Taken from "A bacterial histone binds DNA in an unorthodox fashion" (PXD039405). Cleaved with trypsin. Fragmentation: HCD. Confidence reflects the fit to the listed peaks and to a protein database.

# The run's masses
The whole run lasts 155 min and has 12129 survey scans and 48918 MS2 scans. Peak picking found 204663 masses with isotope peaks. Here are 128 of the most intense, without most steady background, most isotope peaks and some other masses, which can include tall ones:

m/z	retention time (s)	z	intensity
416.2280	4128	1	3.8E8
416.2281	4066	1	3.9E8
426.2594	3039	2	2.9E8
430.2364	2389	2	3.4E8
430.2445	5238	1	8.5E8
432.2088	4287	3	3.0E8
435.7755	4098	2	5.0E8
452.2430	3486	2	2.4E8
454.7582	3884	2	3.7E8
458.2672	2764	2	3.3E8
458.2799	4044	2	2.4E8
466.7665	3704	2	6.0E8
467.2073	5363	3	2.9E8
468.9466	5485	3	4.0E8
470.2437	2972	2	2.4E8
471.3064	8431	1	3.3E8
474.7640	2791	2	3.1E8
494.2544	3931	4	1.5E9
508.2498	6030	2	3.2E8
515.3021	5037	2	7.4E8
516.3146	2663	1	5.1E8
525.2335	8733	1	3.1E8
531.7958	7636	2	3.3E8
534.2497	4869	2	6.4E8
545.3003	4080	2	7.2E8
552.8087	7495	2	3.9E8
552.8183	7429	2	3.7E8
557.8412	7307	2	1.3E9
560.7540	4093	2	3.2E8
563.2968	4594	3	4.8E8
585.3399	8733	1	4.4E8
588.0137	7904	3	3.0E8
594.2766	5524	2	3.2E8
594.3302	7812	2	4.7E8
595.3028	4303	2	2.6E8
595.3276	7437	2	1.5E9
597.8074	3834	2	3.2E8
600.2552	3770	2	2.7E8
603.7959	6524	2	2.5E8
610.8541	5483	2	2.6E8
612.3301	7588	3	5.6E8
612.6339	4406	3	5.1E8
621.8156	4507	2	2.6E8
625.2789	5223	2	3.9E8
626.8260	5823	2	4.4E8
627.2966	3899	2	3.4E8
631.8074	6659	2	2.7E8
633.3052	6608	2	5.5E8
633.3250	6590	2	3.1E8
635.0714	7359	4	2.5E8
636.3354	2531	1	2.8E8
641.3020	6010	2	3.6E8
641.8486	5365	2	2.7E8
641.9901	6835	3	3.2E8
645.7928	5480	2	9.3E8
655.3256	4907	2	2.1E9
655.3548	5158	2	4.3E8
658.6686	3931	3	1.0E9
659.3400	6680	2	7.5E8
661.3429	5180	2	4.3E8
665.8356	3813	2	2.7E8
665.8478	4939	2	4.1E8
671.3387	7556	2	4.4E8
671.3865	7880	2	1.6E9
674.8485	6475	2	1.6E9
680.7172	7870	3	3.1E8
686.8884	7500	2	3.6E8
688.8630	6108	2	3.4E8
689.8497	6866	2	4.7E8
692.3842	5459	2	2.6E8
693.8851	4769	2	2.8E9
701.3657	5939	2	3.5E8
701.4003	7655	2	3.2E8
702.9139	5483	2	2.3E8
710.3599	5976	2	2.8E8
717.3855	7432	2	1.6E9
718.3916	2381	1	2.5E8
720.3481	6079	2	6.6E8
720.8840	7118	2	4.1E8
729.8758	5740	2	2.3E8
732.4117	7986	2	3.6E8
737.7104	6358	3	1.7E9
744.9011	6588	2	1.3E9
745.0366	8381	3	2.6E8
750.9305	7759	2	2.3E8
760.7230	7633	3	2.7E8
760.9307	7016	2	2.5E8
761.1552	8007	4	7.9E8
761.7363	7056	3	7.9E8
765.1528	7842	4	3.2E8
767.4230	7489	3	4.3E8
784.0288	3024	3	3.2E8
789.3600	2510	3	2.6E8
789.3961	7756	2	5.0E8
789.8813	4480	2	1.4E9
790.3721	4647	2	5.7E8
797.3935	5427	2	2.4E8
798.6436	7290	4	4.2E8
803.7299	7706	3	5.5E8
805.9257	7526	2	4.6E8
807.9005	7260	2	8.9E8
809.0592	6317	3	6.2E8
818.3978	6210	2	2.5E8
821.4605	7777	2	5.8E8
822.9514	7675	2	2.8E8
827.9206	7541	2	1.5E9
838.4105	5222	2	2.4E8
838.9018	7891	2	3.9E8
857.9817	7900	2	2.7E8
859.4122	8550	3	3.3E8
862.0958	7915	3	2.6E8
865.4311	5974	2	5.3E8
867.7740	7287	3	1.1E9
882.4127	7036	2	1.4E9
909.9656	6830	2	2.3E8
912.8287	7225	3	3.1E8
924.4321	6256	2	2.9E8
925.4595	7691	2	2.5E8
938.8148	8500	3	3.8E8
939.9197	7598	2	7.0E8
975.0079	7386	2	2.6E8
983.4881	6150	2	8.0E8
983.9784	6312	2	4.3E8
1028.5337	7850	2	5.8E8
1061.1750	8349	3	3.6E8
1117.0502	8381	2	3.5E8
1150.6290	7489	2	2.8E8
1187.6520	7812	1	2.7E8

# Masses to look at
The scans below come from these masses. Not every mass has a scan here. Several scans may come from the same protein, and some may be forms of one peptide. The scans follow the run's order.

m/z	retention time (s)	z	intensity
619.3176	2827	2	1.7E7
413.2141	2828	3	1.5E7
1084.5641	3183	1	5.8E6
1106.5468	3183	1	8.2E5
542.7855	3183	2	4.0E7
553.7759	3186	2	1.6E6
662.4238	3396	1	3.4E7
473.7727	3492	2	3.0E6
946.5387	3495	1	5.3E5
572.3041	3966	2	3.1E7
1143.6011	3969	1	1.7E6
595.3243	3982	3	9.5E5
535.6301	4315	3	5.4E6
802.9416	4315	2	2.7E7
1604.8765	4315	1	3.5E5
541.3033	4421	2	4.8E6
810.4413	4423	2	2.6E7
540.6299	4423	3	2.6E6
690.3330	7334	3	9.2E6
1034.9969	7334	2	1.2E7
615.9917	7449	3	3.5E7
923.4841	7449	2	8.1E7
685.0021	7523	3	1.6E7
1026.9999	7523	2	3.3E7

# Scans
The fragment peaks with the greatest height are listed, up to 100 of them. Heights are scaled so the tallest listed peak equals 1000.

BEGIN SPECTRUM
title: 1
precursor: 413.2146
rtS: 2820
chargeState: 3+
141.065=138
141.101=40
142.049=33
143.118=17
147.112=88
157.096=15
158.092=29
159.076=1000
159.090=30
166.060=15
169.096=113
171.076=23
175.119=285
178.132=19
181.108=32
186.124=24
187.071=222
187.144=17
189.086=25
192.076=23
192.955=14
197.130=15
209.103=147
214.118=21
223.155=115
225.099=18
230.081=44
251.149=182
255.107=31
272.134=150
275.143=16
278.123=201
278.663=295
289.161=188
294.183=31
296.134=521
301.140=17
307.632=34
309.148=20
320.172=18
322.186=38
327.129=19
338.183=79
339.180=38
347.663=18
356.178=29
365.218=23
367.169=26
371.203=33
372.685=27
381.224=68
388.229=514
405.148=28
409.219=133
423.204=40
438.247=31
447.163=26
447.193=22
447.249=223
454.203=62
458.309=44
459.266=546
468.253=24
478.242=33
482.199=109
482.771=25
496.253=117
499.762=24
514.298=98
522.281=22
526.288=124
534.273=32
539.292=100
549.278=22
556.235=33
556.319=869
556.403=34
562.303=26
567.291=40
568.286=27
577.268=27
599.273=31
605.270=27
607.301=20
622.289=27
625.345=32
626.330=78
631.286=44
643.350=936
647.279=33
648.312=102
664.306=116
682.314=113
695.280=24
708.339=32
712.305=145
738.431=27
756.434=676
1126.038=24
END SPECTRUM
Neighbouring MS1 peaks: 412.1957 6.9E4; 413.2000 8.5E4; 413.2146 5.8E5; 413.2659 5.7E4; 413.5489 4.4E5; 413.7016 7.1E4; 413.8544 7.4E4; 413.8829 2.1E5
Suggested sequence: DASAHLSPAVNR
P(correct): 0.99
Peak annotations:
ion	m/z
y1	175.119
y2	289.161
y3	388.229
y4	459.266
y5	556.319
y5^2+	278.663
y6	643.350
y7	756.434
y8^2+	447.249
y9^2+	482.771
y10^2+	526.288
b2	187.071
b5	482.199
b7	682.314
y1-NH3	158.092
y2-NH3	272.134
y3-NH3	371.203
y5-NH3	539.292
y6-H2O	625.345
y6-NH3	626.330
y7-H2O	738.431
y8-H2O^2+	438.247
b4-H2O	327.129
b6-H2O	577.268
b7-H2O	664.306
a2	159.076
a5	454.203
int PA-CO	141.101
int PA	169.096
int AH-CO	181.108
int VN-CO	186.124
int AH	209.103
int VN	214.118
int HL-CO	223.155
int HL	251.149
int SAH-H2O	278.123
int SAH	296.134
int HLS-H2O	320.172
int AHL	322.186
int HLS	338.183
int ASAH	367.169
int SAHL	409.219

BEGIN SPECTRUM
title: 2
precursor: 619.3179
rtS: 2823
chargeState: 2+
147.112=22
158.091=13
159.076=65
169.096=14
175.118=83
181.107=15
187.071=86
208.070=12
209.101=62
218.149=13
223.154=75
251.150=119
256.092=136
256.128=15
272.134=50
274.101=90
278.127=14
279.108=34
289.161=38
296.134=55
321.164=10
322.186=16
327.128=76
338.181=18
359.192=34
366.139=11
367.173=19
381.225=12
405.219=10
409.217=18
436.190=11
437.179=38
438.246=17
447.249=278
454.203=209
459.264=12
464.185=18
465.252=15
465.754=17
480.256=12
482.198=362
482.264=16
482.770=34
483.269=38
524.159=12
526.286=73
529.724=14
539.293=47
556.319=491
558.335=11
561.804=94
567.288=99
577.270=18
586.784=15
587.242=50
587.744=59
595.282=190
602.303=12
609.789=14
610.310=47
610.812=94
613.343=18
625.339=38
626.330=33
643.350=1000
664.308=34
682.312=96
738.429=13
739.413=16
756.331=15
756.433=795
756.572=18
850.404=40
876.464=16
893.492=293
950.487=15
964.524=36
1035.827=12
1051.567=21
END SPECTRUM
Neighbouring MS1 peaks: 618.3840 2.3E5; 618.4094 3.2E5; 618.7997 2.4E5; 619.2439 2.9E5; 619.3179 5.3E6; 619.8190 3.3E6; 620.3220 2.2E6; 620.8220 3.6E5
Same neutral mass as scan 1, at another charge and at about the same time. Shared peaks include that scan's y2, y4, y5, y6, y7, y8^2+, y9^2+ and y10^2+.
Suggested sequence: DASAHLSPAVNR
P(correct): 0.99
Peak annotations:
ion	m/z
y1	175.118
y2	289.161
y4	459.264
y5	556.319
y6	643.350
y7	756.433
y8	893.492
y8^2+	447.249
y9	964.524
y9^2+	482.770
y10	1051.567
y10^2+	526.286
y11^2+	561.804
b2	187.071
b3	274.101
b5	482.198
b6	595.282
b7	682.312
b9	850.404
y1-NH3	158.091
y2-NH3	272.134
y5-NH3	539.293
y6-H2O	625.339
y6-NH3	626.330
y7-H2O	738.429
y7-NH3	739.413
y8-NH3	876.464
y8-H2O^2+	438.246
b3-H2O	256.092
b4-H2O	327.128
b5-H2O	464.185
b6-H2O	577.270
b7-H2O	664.308
a2	159.076
a5	454.203
a6	567.288
prec-H2O^2+	610.310
int PA	169.096
int AH-CO	181.107
int AH	209.101
int HL-CO	223.154
int HL	251.150
int SPA	256.128
int SAH-H2O	278.127
int SAH	296.134
int AHL	322.186
int HLS	338.181
int ASAH	367.173
int SAHL	409.217
y9^2+ isotope	483.269

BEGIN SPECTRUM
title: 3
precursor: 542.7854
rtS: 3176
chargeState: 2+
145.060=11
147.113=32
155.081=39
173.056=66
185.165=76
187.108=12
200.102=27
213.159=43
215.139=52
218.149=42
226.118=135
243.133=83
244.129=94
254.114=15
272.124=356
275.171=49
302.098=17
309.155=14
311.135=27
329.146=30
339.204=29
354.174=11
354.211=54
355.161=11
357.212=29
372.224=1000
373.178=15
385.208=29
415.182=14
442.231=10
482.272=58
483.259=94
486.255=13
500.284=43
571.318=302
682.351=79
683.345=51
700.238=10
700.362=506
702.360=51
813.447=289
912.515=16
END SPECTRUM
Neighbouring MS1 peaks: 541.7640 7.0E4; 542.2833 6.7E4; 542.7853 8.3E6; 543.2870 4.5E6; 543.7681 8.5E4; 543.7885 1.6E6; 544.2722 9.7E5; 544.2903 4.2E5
Suggested sequence: GDVLEAQPGAK
P(correct): 0.90
Peak annotations:
ion	m/z
y1	147.113
y2	218.149
y3	275.171
y4	372.224
y5	500.284
y6	571.318
y7	700.362
y8	813.447
y9	912.515
b2	173.056
b3	272.124
b4	385.208
y4-H2O	354.211
y5-NH3	483.259
y7-H2O	682.351
b3-H2O	254.114
a2	145.060
a3	244.129
a4	357.212
int PG	155.081
int VL-CO	185.165
int AQ	200.102
int VL	213.159
int LE-CO	215.139
int QP	226.118
int LE	243.133
int EAQ-H2O	311.135
int EAQ	329.146
int AQPG	354.174
int LEAQ	442.231

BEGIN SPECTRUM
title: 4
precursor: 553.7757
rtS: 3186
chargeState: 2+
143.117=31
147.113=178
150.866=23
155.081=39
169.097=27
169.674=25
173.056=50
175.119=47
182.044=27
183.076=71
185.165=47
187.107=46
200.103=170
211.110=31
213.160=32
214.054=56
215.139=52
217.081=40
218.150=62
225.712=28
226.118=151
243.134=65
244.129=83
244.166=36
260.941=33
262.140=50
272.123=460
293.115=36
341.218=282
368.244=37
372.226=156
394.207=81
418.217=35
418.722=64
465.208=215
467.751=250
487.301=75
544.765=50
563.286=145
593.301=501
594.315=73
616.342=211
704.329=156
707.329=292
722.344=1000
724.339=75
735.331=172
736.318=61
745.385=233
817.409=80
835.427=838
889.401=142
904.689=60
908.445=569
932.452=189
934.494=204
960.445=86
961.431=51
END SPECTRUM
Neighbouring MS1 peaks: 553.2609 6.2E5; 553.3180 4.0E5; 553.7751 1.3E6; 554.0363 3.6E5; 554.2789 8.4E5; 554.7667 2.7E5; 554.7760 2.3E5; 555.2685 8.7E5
Suggested sequence: GDVLDAQPAAK with a sodium ion in place of a proton (+21.982 Da) (unlocalised)
P(correct): 0.90
Peak annotations:
ion	m/z
y1	147.113
y2	218.150
y7	722.344
y8	835.427
y8^2+	418.217
y9	934.494
y9^2+	467.751
b2	173.056
b3	272.123
b9	889.401
b10	960.445
y7-H2O	704.329
y8-H2O	817.409
a3	244.129
prec-H2O^2+	544.765
int PA	169.097
int VL-CO	185.165
int AQ	200.103
int VL	213.160
int QP	226.118

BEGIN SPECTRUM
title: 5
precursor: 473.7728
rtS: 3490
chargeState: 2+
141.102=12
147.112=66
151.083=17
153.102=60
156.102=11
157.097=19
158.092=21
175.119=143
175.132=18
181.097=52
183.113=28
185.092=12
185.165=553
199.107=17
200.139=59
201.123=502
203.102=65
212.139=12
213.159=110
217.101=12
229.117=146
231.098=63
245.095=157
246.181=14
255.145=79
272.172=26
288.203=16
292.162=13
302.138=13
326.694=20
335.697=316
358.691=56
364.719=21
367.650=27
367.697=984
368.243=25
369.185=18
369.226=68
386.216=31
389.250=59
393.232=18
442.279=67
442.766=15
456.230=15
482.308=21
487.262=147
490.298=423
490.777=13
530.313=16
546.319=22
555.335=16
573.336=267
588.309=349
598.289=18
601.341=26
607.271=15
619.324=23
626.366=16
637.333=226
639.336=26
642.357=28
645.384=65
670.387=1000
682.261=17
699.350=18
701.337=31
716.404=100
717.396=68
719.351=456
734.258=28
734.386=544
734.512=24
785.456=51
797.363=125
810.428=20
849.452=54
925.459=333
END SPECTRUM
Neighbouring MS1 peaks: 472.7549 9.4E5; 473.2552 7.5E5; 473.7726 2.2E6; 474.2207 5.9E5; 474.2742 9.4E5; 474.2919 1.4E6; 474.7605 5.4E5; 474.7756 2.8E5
Suggested sequence: LVPM[+15.9949]TTIR
P(correct): 0.99
Peak annotations:
ion	m/z
y1	175.119
y2	288.203
y3	389.250
y4	490.298
y5	637.333
y6	734.386
y6^2+	367.697
b2	213.159
y1-NH3	158.092
y5-CH4SO	573.336
y5-H2O	619.324
y6-CH4SO	670.387
y6-CH4SO^2+	335.697
y6-H2O^2+	358.691
a2	185.165

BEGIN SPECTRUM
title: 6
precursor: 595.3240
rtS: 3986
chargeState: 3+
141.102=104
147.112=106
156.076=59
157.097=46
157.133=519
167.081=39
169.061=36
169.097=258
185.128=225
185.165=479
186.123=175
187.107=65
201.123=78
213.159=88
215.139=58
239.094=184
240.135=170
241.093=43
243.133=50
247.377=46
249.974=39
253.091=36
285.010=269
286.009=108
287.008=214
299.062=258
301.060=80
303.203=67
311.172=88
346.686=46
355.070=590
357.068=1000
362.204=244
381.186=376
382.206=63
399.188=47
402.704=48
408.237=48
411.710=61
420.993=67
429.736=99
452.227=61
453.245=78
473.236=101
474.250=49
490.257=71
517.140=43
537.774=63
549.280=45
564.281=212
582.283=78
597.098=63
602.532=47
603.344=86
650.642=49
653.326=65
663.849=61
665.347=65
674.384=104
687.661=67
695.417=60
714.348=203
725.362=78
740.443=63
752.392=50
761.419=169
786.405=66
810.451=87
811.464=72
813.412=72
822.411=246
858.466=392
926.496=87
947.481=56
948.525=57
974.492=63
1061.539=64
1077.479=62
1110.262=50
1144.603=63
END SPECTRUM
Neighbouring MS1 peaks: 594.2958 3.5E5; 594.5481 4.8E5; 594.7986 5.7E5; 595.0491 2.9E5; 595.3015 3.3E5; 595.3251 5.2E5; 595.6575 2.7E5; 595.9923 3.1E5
Suggested sequence: IVNEK[+57.0215]GLDPSAIQGTGK
P(correct): 0.70
Peak annotations:
ion	m/z
y1	147.112
y4	362.204
y5	490.257
y6	603.344
y7	674.384
y8	761.419
y9	858.466
y9^2+	429.736
y15^2+	786.405
b2	213.159
b7	811.464
b8	926.496
y2-H2O	186.123
y2-NH3	187.107
y5-NH3	473.236
a2	185.165

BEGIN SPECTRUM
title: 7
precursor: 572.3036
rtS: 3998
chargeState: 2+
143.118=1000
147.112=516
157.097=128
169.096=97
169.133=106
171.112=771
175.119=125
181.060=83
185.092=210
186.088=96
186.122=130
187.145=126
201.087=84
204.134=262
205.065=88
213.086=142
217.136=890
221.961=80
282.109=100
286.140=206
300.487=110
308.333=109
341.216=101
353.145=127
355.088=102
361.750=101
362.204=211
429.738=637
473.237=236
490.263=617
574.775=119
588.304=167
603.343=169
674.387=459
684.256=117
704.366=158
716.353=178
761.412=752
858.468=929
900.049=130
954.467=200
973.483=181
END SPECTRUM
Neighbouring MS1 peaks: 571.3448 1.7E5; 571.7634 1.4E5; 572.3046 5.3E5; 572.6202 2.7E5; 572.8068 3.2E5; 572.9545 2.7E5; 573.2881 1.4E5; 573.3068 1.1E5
Suggested sequence: GLDPSAIQGTGK
P(correct): 0.99
Peak annotations:
ion	m/z
y1	147.112
y2	204.134
y4	362.204
y5	490.263
y6	603.343
y7	674.387
y8	761.412
y9	858.468
y9^2+	429.738
y10	973.483
b2	171.112
b3	286.140
y2-H2O	186.122
y5-NH3	473.237
a2	143.118
int PS-CO	157.097
int PS	185.092
int QG	186.088
int DP	213.086

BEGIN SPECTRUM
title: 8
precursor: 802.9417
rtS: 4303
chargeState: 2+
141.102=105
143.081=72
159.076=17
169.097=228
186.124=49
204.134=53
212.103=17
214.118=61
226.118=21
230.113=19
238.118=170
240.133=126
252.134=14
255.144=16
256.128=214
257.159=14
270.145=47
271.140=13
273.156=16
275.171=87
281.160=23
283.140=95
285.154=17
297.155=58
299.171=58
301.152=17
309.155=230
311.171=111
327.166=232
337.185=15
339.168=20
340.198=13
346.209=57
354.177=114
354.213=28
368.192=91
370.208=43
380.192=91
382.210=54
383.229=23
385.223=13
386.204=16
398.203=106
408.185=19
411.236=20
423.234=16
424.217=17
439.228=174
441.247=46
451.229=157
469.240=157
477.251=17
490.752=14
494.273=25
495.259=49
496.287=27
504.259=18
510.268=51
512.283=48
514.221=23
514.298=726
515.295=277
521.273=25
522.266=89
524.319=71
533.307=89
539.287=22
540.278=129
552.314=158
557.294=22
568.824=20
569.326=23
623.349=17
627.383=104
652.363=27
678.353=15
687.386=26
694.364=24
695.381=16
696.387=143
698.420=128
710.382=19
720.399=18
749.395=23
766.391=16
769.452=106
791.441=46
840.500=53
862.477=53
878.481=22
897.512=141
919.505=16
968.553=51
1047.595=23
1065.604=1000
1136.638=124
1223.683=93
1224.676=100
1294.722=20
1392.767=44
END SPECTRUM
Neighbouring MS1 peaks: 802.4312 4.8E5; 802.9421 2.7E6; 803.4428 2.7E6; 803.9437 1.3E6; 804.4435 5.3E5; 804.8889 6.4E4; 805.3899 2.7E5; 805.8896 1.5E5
Suggested sequence: AAAPASAPAGAAALPAAAGK
P(correct): 0.99
Peak annotations:
ion	m/z
y2	204.134
y3	275.171
y4	346.209
y6	514.298
y7	627.383
y8	698.420
y9	769.452
y10	840.500
y11	897.512
y12	968.553
y13	1065.604
y13^2+	533.307
y14	1136.638
y14^2+	568.824
y15	1223.683
y16	1294.722
y17^2+	696.387
b2	143.081
b3	214.118
b4	311.171
b5	382.210
b6	469.240
b7	540.278
y3-H2O	257.159
y17-H2O^2+	687.386
b6-H2O	451.229
b7-H2O	522.266
a3	186.124
a5	354.213
a6	441.247
a7	512.283
int AP-CO	141.102
int AS	159.076
int AP	169.097
int ASA-H2O	212.103
int PAG	226.118
int ASA	230.113
int PAS-H2O	238.118
int AAP	240.133
int PAS	256.128
int AGAA	271.140
int APAG	297.155
int APAS	327.166
int PAGAA	368.192
int PASAP	424.217
int PAGAAA	439.228
int PASAPA	495.259
y14^2+ isotope	569.326
y15 isotope	1224.676

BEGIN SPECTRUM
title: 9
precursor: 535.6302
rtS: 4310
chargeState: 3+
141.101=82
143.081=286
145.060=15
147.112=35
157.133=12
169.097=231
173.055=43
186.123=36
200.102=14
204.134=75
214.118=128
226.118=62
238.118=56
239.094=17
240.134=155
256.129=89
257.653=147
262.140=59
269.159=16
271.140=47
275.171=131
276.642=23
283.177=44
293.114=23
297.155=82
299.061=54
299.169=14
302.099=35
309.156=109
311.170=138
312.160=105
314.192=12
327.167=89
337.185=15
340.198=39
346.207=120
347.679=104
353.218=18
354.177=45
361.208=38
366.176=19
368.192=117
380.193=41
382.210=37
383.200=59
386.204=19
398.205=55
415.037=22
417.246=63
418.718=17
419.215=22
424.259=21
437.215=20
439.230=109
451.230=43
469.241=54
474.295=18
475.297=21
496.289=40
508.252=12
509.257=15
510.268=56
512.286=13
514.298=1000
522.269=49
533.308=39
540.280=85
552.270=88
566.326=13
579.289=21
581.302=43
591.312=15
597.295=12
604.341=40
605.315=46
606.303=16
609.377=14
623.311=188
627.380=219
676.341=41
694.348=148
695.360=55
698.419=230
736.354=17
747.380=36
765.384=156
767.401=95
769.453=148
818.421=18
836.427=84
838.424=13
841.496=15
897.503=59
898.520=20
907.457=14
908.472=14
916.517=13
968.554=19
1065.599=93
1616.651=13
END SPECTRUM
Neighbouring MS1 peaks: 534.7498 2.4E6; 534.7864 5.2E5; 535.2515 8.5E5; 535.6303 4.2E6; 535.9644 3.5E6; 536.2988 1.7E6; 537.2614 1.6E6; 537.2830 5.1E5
The same neutral mass as scan 8, in a different charge state and at about the same time. Shared peaks include scan 8's y6, y7, y8, y9, y11, y12, y13 and y13^2+.
Suggested sequence: AAAPASAPAGAAALPAAAGK
P(correct): 0.99
Peak annotations:
ion	m/z
y1	147.112
y2	204.134
y3	275.171
y4	346.207
y5	417.246
y6	514.298
y6^2+	257.653
y7	627.380
y7^2+	314.192
y8	698.419
y9	769.453
y11	897.503
y12	968.554
y13	1065.599
y13^2+	533.308
b2	143.081
b3	214.118
b4	311.170
b5	382.210
b6	469.241
b7	540.280
b10	765.384
b11	836.427
b12	907.457
b6-H2O	451.230
b7-H2O	522.269
b10-H2O	747.380
b11-H2O	818.421
a3	186.123
a4	283.177
a7	512.286
int AP-CO	141.101
int AP	169.097
int AGA	200.102
int PAG	226.118
int PAS-H2O	238.118
int AAP	240.134
int PAS	256.129
int AGAA	271.140
int APAG	297.155
int APAS	327.167
int AALP	353.218
int PAGAA	368.192
int PAGAAA	439.230

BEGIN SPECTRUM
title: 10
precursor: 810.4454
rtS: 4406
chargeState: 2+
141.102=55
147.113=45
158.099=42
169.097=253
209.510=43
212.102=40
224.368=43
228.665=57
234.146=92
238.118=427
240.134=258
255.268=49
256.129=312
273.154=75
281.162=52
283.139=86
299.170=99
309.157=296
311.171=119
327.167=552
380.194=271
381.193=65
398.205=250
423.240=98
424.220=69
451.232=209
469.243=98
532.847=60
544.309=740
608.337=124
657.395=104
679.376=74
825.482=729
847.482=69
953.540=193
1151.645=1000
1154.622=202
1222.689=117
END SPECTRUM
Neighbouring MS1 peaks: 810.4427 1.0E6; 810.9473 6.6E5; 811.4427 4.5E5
Suggested sequence: AAPASAPTGAPALPAAASK
P(correct): 0.98
Peak annotations:
ion	m/z
y1	147.113
y2	234.146
y6	544.309
y7	657.395
y9	825.482
y11	953.540
y13	1151.645
y14	1222.689
b3	240.134
b4	311.171
b5	398.205
b6	469.243
b5-H2O	380.194
b6-H2O	451.232
int AP-CO	141.102
int AP	169.097
int PAS-H2O	238.118
int PAS	256.129
int APAS	327.167
int PASAP	424.220

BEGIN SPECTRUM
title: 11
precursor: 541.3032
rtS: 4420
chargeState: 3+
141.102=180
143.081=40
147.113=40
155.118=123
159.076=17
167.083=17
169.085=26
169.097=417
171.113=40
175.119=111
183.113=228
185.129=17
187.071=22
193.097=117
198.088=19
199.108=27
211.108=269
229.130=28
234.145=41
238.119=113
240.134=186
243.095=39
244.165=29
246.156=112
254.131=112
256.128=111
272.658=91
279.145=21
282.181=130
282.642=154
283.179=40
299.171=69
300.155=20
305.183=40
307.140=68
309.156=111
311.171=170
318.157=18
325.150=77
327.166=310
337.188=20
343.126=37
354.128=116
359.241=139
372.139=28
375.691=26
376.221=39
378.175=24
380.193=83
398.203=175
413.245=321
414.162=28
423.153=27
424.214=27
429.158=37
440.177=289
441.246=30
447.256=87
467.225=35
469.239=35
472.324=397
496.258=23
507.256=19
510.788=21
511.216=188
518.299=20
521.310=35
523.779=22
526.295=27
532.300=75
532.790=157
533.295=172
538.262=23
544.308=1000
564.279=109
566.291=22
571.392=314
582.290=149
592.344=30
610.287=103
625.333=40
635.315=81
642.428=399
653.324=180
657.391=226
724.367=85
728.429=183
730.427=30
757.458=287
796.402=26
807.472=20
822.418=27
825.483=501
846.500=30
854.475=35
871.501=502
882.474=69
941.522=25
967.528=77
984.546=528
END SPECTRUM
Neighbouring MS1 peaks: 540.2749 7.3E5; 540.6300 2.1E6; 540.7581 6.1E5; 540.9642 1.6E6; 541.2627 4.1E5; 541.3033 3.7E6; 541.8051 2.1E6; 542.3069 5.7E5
Suggested sequence: AAPASAPTGAPALPAAASK at M+2
P(correct): 0.90
Peak annotations:
ion	m/z
y1	147.113
y2	234.145
y3	305.183
y4	376.221
y5	447.256
y6	544.308
y6^2+	272.658
y7	657.391
y8	728.429
y9	825.483
y9^2+	413.245
b2	143.081
b3	240.134
b4	311.171
b5	398.203
b6	469.239
b7	566.291
b9	724.367
y6-H2O	526.295
y9-H2O	807.472
b5-H2O	380.193
a6	441.246
int PAS-H2O	238.119
int PAS	256.128
int PAL	282.181
int APAS	327.166
int PALPAA	521.310

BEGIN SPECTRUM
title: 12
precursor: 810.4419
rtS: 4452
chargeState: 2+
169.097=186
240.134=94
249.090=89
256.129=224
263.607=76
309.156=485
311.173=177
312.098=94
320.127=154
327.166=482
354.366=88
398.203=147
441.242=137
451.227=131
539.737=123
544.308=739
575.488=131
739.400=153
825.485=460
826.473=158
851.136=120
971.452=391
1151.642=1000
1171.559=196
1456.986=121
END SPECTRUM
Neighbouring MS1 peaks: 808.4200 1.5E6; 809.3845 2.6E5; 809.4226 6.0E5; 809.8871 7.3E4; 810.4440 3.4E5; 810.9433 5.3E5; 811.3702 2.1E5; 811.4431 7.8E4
Same precursor as scan 10. Recurring here: scan 10's b3, b4, b5, y6, y9 and y13.
Suggested sequence: AAPASAPTGAPALPAAASK
P(correct): 0.90
Peak annotations:
ion	m/z
y6	544.308
y9	825.485
y13	1151.642
y17^2+	739.400
b3	240.134
b4	311.173
b5	398.203
b6-H2O	451.227
int AP	169.097
int PAS	256.129
int APAS	327.166

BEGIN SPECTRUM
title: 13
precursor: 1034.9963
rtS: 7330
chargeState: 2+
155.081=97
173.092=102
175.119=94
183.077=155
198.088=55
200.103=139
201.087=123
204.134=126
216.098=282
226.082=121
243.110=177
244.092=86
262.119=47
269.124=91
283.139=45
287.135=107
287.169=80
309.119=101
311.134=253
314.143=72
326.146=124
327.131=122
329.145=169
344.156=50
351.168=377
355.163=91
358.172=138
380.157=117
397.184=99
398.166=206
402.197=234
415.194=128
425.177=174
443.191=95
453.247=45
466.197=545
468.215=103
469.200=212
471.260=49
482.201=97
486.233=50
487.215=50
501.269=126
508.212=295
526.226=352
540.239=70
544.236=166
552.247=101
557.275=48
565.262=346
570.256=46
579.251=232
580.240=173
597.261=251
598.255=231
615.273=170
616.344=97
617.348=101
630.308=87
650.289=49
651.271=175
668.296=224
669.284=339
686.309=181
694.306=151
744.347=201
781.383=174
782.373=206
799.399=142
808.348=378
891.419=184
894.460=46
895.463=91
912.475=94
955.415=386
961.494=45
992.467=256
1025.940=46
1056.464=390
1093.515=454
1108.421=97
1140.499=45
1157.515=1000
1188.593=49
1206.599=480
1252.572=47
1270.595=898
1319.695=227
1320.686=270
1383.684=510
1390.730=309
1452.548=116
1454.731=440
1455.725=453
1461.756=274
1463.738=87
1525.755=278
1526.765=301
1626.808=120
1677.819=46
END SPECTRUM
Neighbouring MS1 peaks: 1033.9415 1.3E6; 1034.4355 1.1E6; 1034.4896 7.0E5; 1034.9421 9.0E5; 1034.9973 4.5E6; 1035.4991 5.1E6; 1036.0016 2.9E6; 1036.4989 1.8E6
Suggested sequence: EAQNTAALLTTFNEVDM[+15.9949]GK
P(correct): 0.99
Peak annotations:
ion	m/z
y2	204.134
y3	351.168
y4	466.197
y5	565.262
y6	694.306
y7	808.348
y8	955.415
y9	1056.464
y10	1157.515
y11	1270.595
y12	1383.684
y13	1454.731
y14	1525.755
y15	1626.808
b2	201.087
b3	329.145
b4	443.191
b5	544.236
b6	615.273
b7	686.309
b8	799.399
b9	912.475
y3-CH4SO	287.169
y4-CH4SO	402.197
y5-CH4SO	501.269
y6-CH4SO	630.308
y7-CH4SO	744.347
y8-CH4SO	891.419
y9-CH4SO	992.467
y10-CH4SO	1093.515
y10-NH3	1140.499
y10-H2O^2+	570.256
y11-CH4SO	1206.599
y11-H2O	1252.572
y14-CH4SO	1461.756
b2-H2O	183.077
b3-H2O	311.134
b4-H2O	425.177
b5-H2O	526.226
b6-H2O	597.261
b6-NH3	598.255
b7-H2O	668.296
b7-NH3	669.284
b8-H2O	781.383
b8-NH3	782.373
b9-H2O	894.460
b9-NH3	895.463
a2	173.092
a4	415.194
int NT-H2O	198.088
int AQ	200.103
int NT	216.098
int NE-H2O	226.082
int QN	243.110
int NE	244.092
int FN	262.119
int NTA-H2O	269.124
int NTA	287.135
int QNT-H2O	326.146
int QNT	344.156
int NTAA	358.172
y13 isotope	1455.725
y14 isotope	1526.765

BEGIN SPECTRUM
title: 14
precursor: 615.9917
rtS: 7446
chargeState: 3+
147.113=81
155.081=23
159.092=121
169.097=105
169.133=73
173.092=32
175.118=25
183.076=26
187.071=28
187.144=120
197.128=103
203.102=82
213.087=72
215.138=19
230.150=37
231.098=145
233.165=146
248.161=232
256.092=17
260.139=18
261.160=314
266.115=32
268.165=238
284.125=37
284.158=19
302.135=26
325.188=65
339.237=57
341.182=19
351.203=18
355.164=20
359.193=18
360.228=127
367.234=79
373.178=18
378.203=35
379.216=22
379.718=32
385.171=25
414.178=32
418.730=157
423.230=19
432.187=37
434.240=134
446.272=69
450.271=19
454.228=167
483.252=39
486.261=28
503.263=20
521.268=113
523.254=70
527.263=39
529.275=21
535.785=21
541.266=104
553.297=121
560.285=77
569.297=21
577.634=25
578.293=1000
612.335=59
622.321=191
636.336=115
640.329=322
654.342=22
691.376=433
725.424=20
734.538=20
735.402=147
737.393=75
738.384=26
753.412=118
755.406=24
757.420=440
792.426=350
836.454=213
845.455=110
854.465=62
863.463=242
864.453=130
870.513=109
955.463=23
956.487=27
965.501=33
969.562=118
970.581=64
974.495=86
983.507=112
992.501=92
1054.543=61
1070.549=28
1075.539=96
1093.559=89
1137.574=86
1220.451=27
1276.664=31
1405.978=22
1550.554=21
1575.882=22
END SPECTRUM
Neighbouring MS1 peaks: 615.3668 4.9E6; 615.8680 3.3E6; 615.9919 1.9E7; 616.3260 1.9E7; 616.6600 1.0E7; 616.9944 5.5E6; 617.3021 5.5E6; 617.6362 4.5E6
Suggested sequence: VPAVGESITEATIGSWTK
P(correct): 0.99
Peak annotations:
ion	m/z
y1	147.113
y2	248.161
y3	434.240
y4	521.268
y5	578.293
y6	691.376
y7	792.426
y8	863.463
y9	992.501
y10	1093.559
b2	197.128
b3	268.165
b4	367.234
b6	553.297
b7	640.329
b8	753.412
b9	854.465
b10	983.507
b11	1054.543
y2-H2O	230.150
y4-H2O	503.263
y5-H2O	560.285
y8-H2O	845.455
y8-H2O^2+	423.230
y9-H2O	974.495
y10-H2O	1075.539
b7-H2O	622.321
b8-H2O	735.402
b9-H2O	836.454
b10-H2O	965.501
b12-H2O	1137.574
a2	169.133
a4	339.237
a7	612.335
a8	725.424
int AT-H2O	155.081
int PA	169.097
int AT	173.092
int GE	187.071
int IT-CO	187.144
int TE-CO	203.102
int TE-H2O	213.087
int IT	215.138
int TE	231.098
int TEA-H2O	284.125
int TEA	302.135
int PAVG	325.188
int TIGS	359.193
int GSWT	432.187
int PAVGE	454.228
imm(W)	159.092

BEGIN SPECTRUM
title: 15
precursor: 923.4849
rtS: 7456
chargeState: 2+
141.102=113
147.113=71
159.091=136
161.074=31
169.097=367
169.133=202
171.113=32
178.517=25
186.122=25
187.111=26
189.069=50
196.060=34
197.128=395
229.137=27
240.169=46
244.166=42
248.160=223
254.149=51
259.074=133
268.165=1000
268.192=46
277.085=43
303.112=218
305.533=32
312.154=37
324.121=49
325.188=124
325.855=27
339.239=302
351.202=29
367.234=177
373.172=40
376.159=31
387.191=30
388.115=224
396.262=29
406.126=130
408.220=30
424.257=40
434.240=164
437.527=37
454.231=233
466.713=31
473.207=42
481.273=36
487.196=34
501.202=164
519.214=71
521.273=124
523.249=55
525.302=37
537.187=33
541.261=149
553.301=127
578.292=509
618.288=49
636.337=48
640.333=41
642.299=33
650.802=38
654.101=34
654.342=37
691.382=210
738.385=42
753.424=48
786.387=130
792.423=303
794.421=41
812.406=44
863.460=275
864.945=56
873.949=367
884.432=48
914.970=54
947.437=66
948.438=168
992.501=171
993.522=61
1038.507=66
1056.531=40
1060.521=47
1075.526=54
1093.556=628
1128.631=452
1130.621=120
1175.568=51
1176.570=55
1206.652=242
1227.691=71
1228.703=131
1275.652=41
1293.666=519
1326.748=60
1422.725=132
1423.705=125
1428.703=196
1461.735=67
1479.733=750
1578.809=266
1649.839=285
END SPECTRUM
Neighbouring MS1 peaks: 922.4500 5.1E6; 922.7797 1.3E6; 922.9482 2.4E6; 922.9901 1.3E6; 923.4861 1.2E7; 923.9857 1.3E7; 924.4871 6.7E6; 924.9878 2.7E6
Same neutral mass as scan 14, in a different charge state and at about the same time. Recurring here: that scan's y3, y4, y5, y6, y7, y8, y9 and y10.
Suggested sequence: VPAVGESITEATIGSWTK
P(correct): 0.99
Peak annotations:
ion	m/z
y1	147.113
y2	248.160
y3	434.240
y4	521.273
y5	578.292
y6	691.382
y7	792.423
y8	863.460
y9	992.501
y10	1093.556
y11	1206.652
y12	1293.666
y13	1422.725
y14	1479.733
y15	1578.809
y16	1649.839
y17^2+	873.949
b2	197.128
b3	268.165
b4	367.234
b5	424.257
b6	553.301
b7	640.333
b8	753.424
y10-H2O	1075.526
y12-H2O	1275.652
y14-H2O	1461.735
y17-H2O^2+	864.945
a2	169.133
a3	240.169
a4	339.239
a5	396.262
a6	525.302
prec-NH3^2+	914.970
int PA-CO	141.102
int PA	169.097
int AV	171.113
int PAVG	325.188
int VGES	373.172
int GESI	387.191
int PAVGE	454.231
int PAVGES	541.261
imm(W)	159.091

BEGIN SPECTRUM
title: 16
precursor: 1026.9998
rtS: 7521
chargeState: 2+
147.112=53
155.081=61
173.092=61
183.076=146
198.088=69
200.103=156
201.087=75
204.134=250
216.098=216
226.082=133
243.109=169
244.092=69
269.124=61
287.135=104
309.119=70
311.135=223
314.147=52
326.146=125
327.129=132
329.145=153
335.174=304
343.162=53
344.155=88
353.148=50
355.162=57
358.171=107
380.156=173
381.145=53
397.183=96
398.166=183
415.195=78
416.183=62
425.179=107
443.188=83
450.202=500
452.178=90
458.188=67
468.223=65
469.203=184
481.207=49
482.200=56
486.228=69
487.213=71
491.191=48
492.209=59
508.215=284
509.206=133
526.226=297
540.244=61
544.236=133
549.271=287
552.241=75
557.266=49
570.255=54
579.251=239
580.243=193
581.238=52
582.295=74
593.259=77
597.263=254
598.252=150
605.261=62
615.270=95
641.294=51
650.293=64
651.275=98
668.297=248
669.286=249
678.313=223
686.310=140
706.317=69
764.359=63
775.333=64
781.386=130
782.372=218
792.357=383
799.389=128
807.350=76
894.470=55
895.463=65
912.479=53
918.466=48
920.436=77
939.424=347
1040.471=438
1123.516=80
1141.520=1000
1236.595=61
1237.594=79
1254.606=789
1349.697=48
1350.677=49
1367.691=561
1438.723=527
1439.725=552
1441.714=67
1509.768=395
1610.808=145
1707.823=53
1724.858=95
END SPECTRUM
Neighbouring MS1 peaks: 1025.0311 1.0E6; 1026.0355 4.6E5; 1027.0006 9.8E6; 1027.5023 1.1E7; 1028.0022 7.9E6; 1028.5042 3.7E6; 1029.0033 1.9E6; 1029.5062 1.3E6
Against scan 13, this peptide measures about 15.99 Da lighter. Shared peaks include scan 13's b3, b4, b5, b6, b7, b8, b9 and y2. Shifted by that mass: that scan's y3 to 335.174, y4 to 450.202, y5 to 549.271, y6 to 678.313, y7 to 792.357.
Suggested sequence: EAQNTAALLTTFNEVDMGK
P(correct): 0.99
Peak annotations:
ion	m/z
y1	147.112
y2	204.134
y3	335.174
y4	450.202
y5	549.271
y6	678.313
y7	792.357
y8	939.424
y9	1040.471
y10	1141.520
y11	1254.606
y12	1367.691
y13	1438.723
y14	1509.768
y15	1610.808
y16	1724.858
b2	201.087
b3	329.145
b4	443.188
b5	544.236
b6	615.270
b7	686.310
b8	799.389
b9	912.479
y7-NH3	775.333
y10-H2O	1123.516
y11-H2O	1236.595
y16-NH3	1707.823
b2-H2O	183.076
b3-H2O	311.135
b4-H2O	425.179
b5-H2O	526.226
b6-H2O	597.263
b6-NH3	598.252
b7-H2O	668.297
b7-NH3	669.286
b8-H2O	781.386
b8-NH3	782.372
b9-H2O	894.470
a2	173.092
a4	415.195
int NT-H2O	198.088
int AQ	200.103
int NT	216.098
int NE-H2O	226.082
int QN	243.109
int NE	244.092
int NTA-H2O	269.124
int NTA	287.135
int AQN	314.147
int QNT-H2O	326.146
int NEV	343.162
int QNT	344.155
int NTAA	358.171
int NEVD	458.188
int TFNE	492.209
y11-H2O isotope	1237.594
y13 isotope	1439.725

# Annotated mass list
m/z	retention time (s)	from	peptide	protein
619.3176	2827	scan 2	DASAHLSPAVNR	sucB
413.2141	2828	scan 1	DASAHLSPAVNR	sucB
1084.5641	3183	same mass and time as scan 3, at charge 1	GDVLEAQPGAK	-
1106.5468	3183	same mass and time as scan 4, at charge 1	GDVLDAQPAAK and a sodium ion in place of a proton (+21.982 Da), position not fixed by the fragments	a variant or close relative of sucB
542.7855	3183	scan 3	GDVLEAQPGAK	-
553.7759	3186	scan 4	GDVLDAQPAAK plus a sodium ion in place of a proton (+21.982 Da), site not determined	a variant or close relative of sucB
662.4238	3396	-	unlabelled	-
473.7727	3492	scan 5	LVPM[+15.9949]TTIR	sucB
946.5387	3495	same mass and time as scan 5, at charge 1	LVPM[+15.9949]TTIR	sucB
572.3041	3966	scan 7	GLDPSAIQGTGK	sucB
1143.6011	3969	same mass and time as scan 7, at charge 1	GLDPSAIQGTGK	sucB
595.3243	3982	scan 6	IVNEK[+57.0215]GLDPSAIQGTGK (uncertain)	sucB, if the peptide is right
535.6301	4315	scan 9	AAAPASAPAGAAALPAAAGK	sucB
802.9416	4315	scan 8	AAAPASAPAGAAALPAAAGK	sucB
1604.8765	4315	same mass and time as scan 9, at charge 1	AAAPASAPAGAAALPAAAGK	sucB
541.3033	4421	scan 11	AAPASAPTGAPALPAAASK at M+2	sucB
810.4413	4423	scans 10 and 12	AAPASAPTGAPALPAAASK	sucB
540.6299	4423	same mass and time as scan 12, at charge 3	AAPASAPTGAPALPAAASK	sucB
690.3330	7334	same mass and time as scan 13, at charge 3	EAQNTAALLTTFNEVDM[+15.9949]GK	sucB
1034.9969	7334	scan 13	EAQNTAALLTTFNEVDM[+15.9949]GK	sucB
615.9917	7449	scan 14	VPAVGESITEATIGSWTK	sucB
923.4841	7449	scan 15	VPAVGESITEATIGSWTK	sucB
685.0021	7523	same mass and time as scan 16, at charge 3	EAQNTAALLTTFNEVDMGK	sucB
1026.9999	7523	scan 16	EAQNTAALLTTFNEVDMGK	sucB

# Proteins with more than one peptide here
- Scans 1, 2, 4, 5, 7, 8, 9, 10, 11, 12, 13, 14, 15 and 16: 8 peptides of Dihydrolipoyllysine-residue succinyltransferase component of 2-oxoglutarate dehydrogenase complex (sucB, Q6MJP1) or of its close relatives. Scan 6 may belong here too.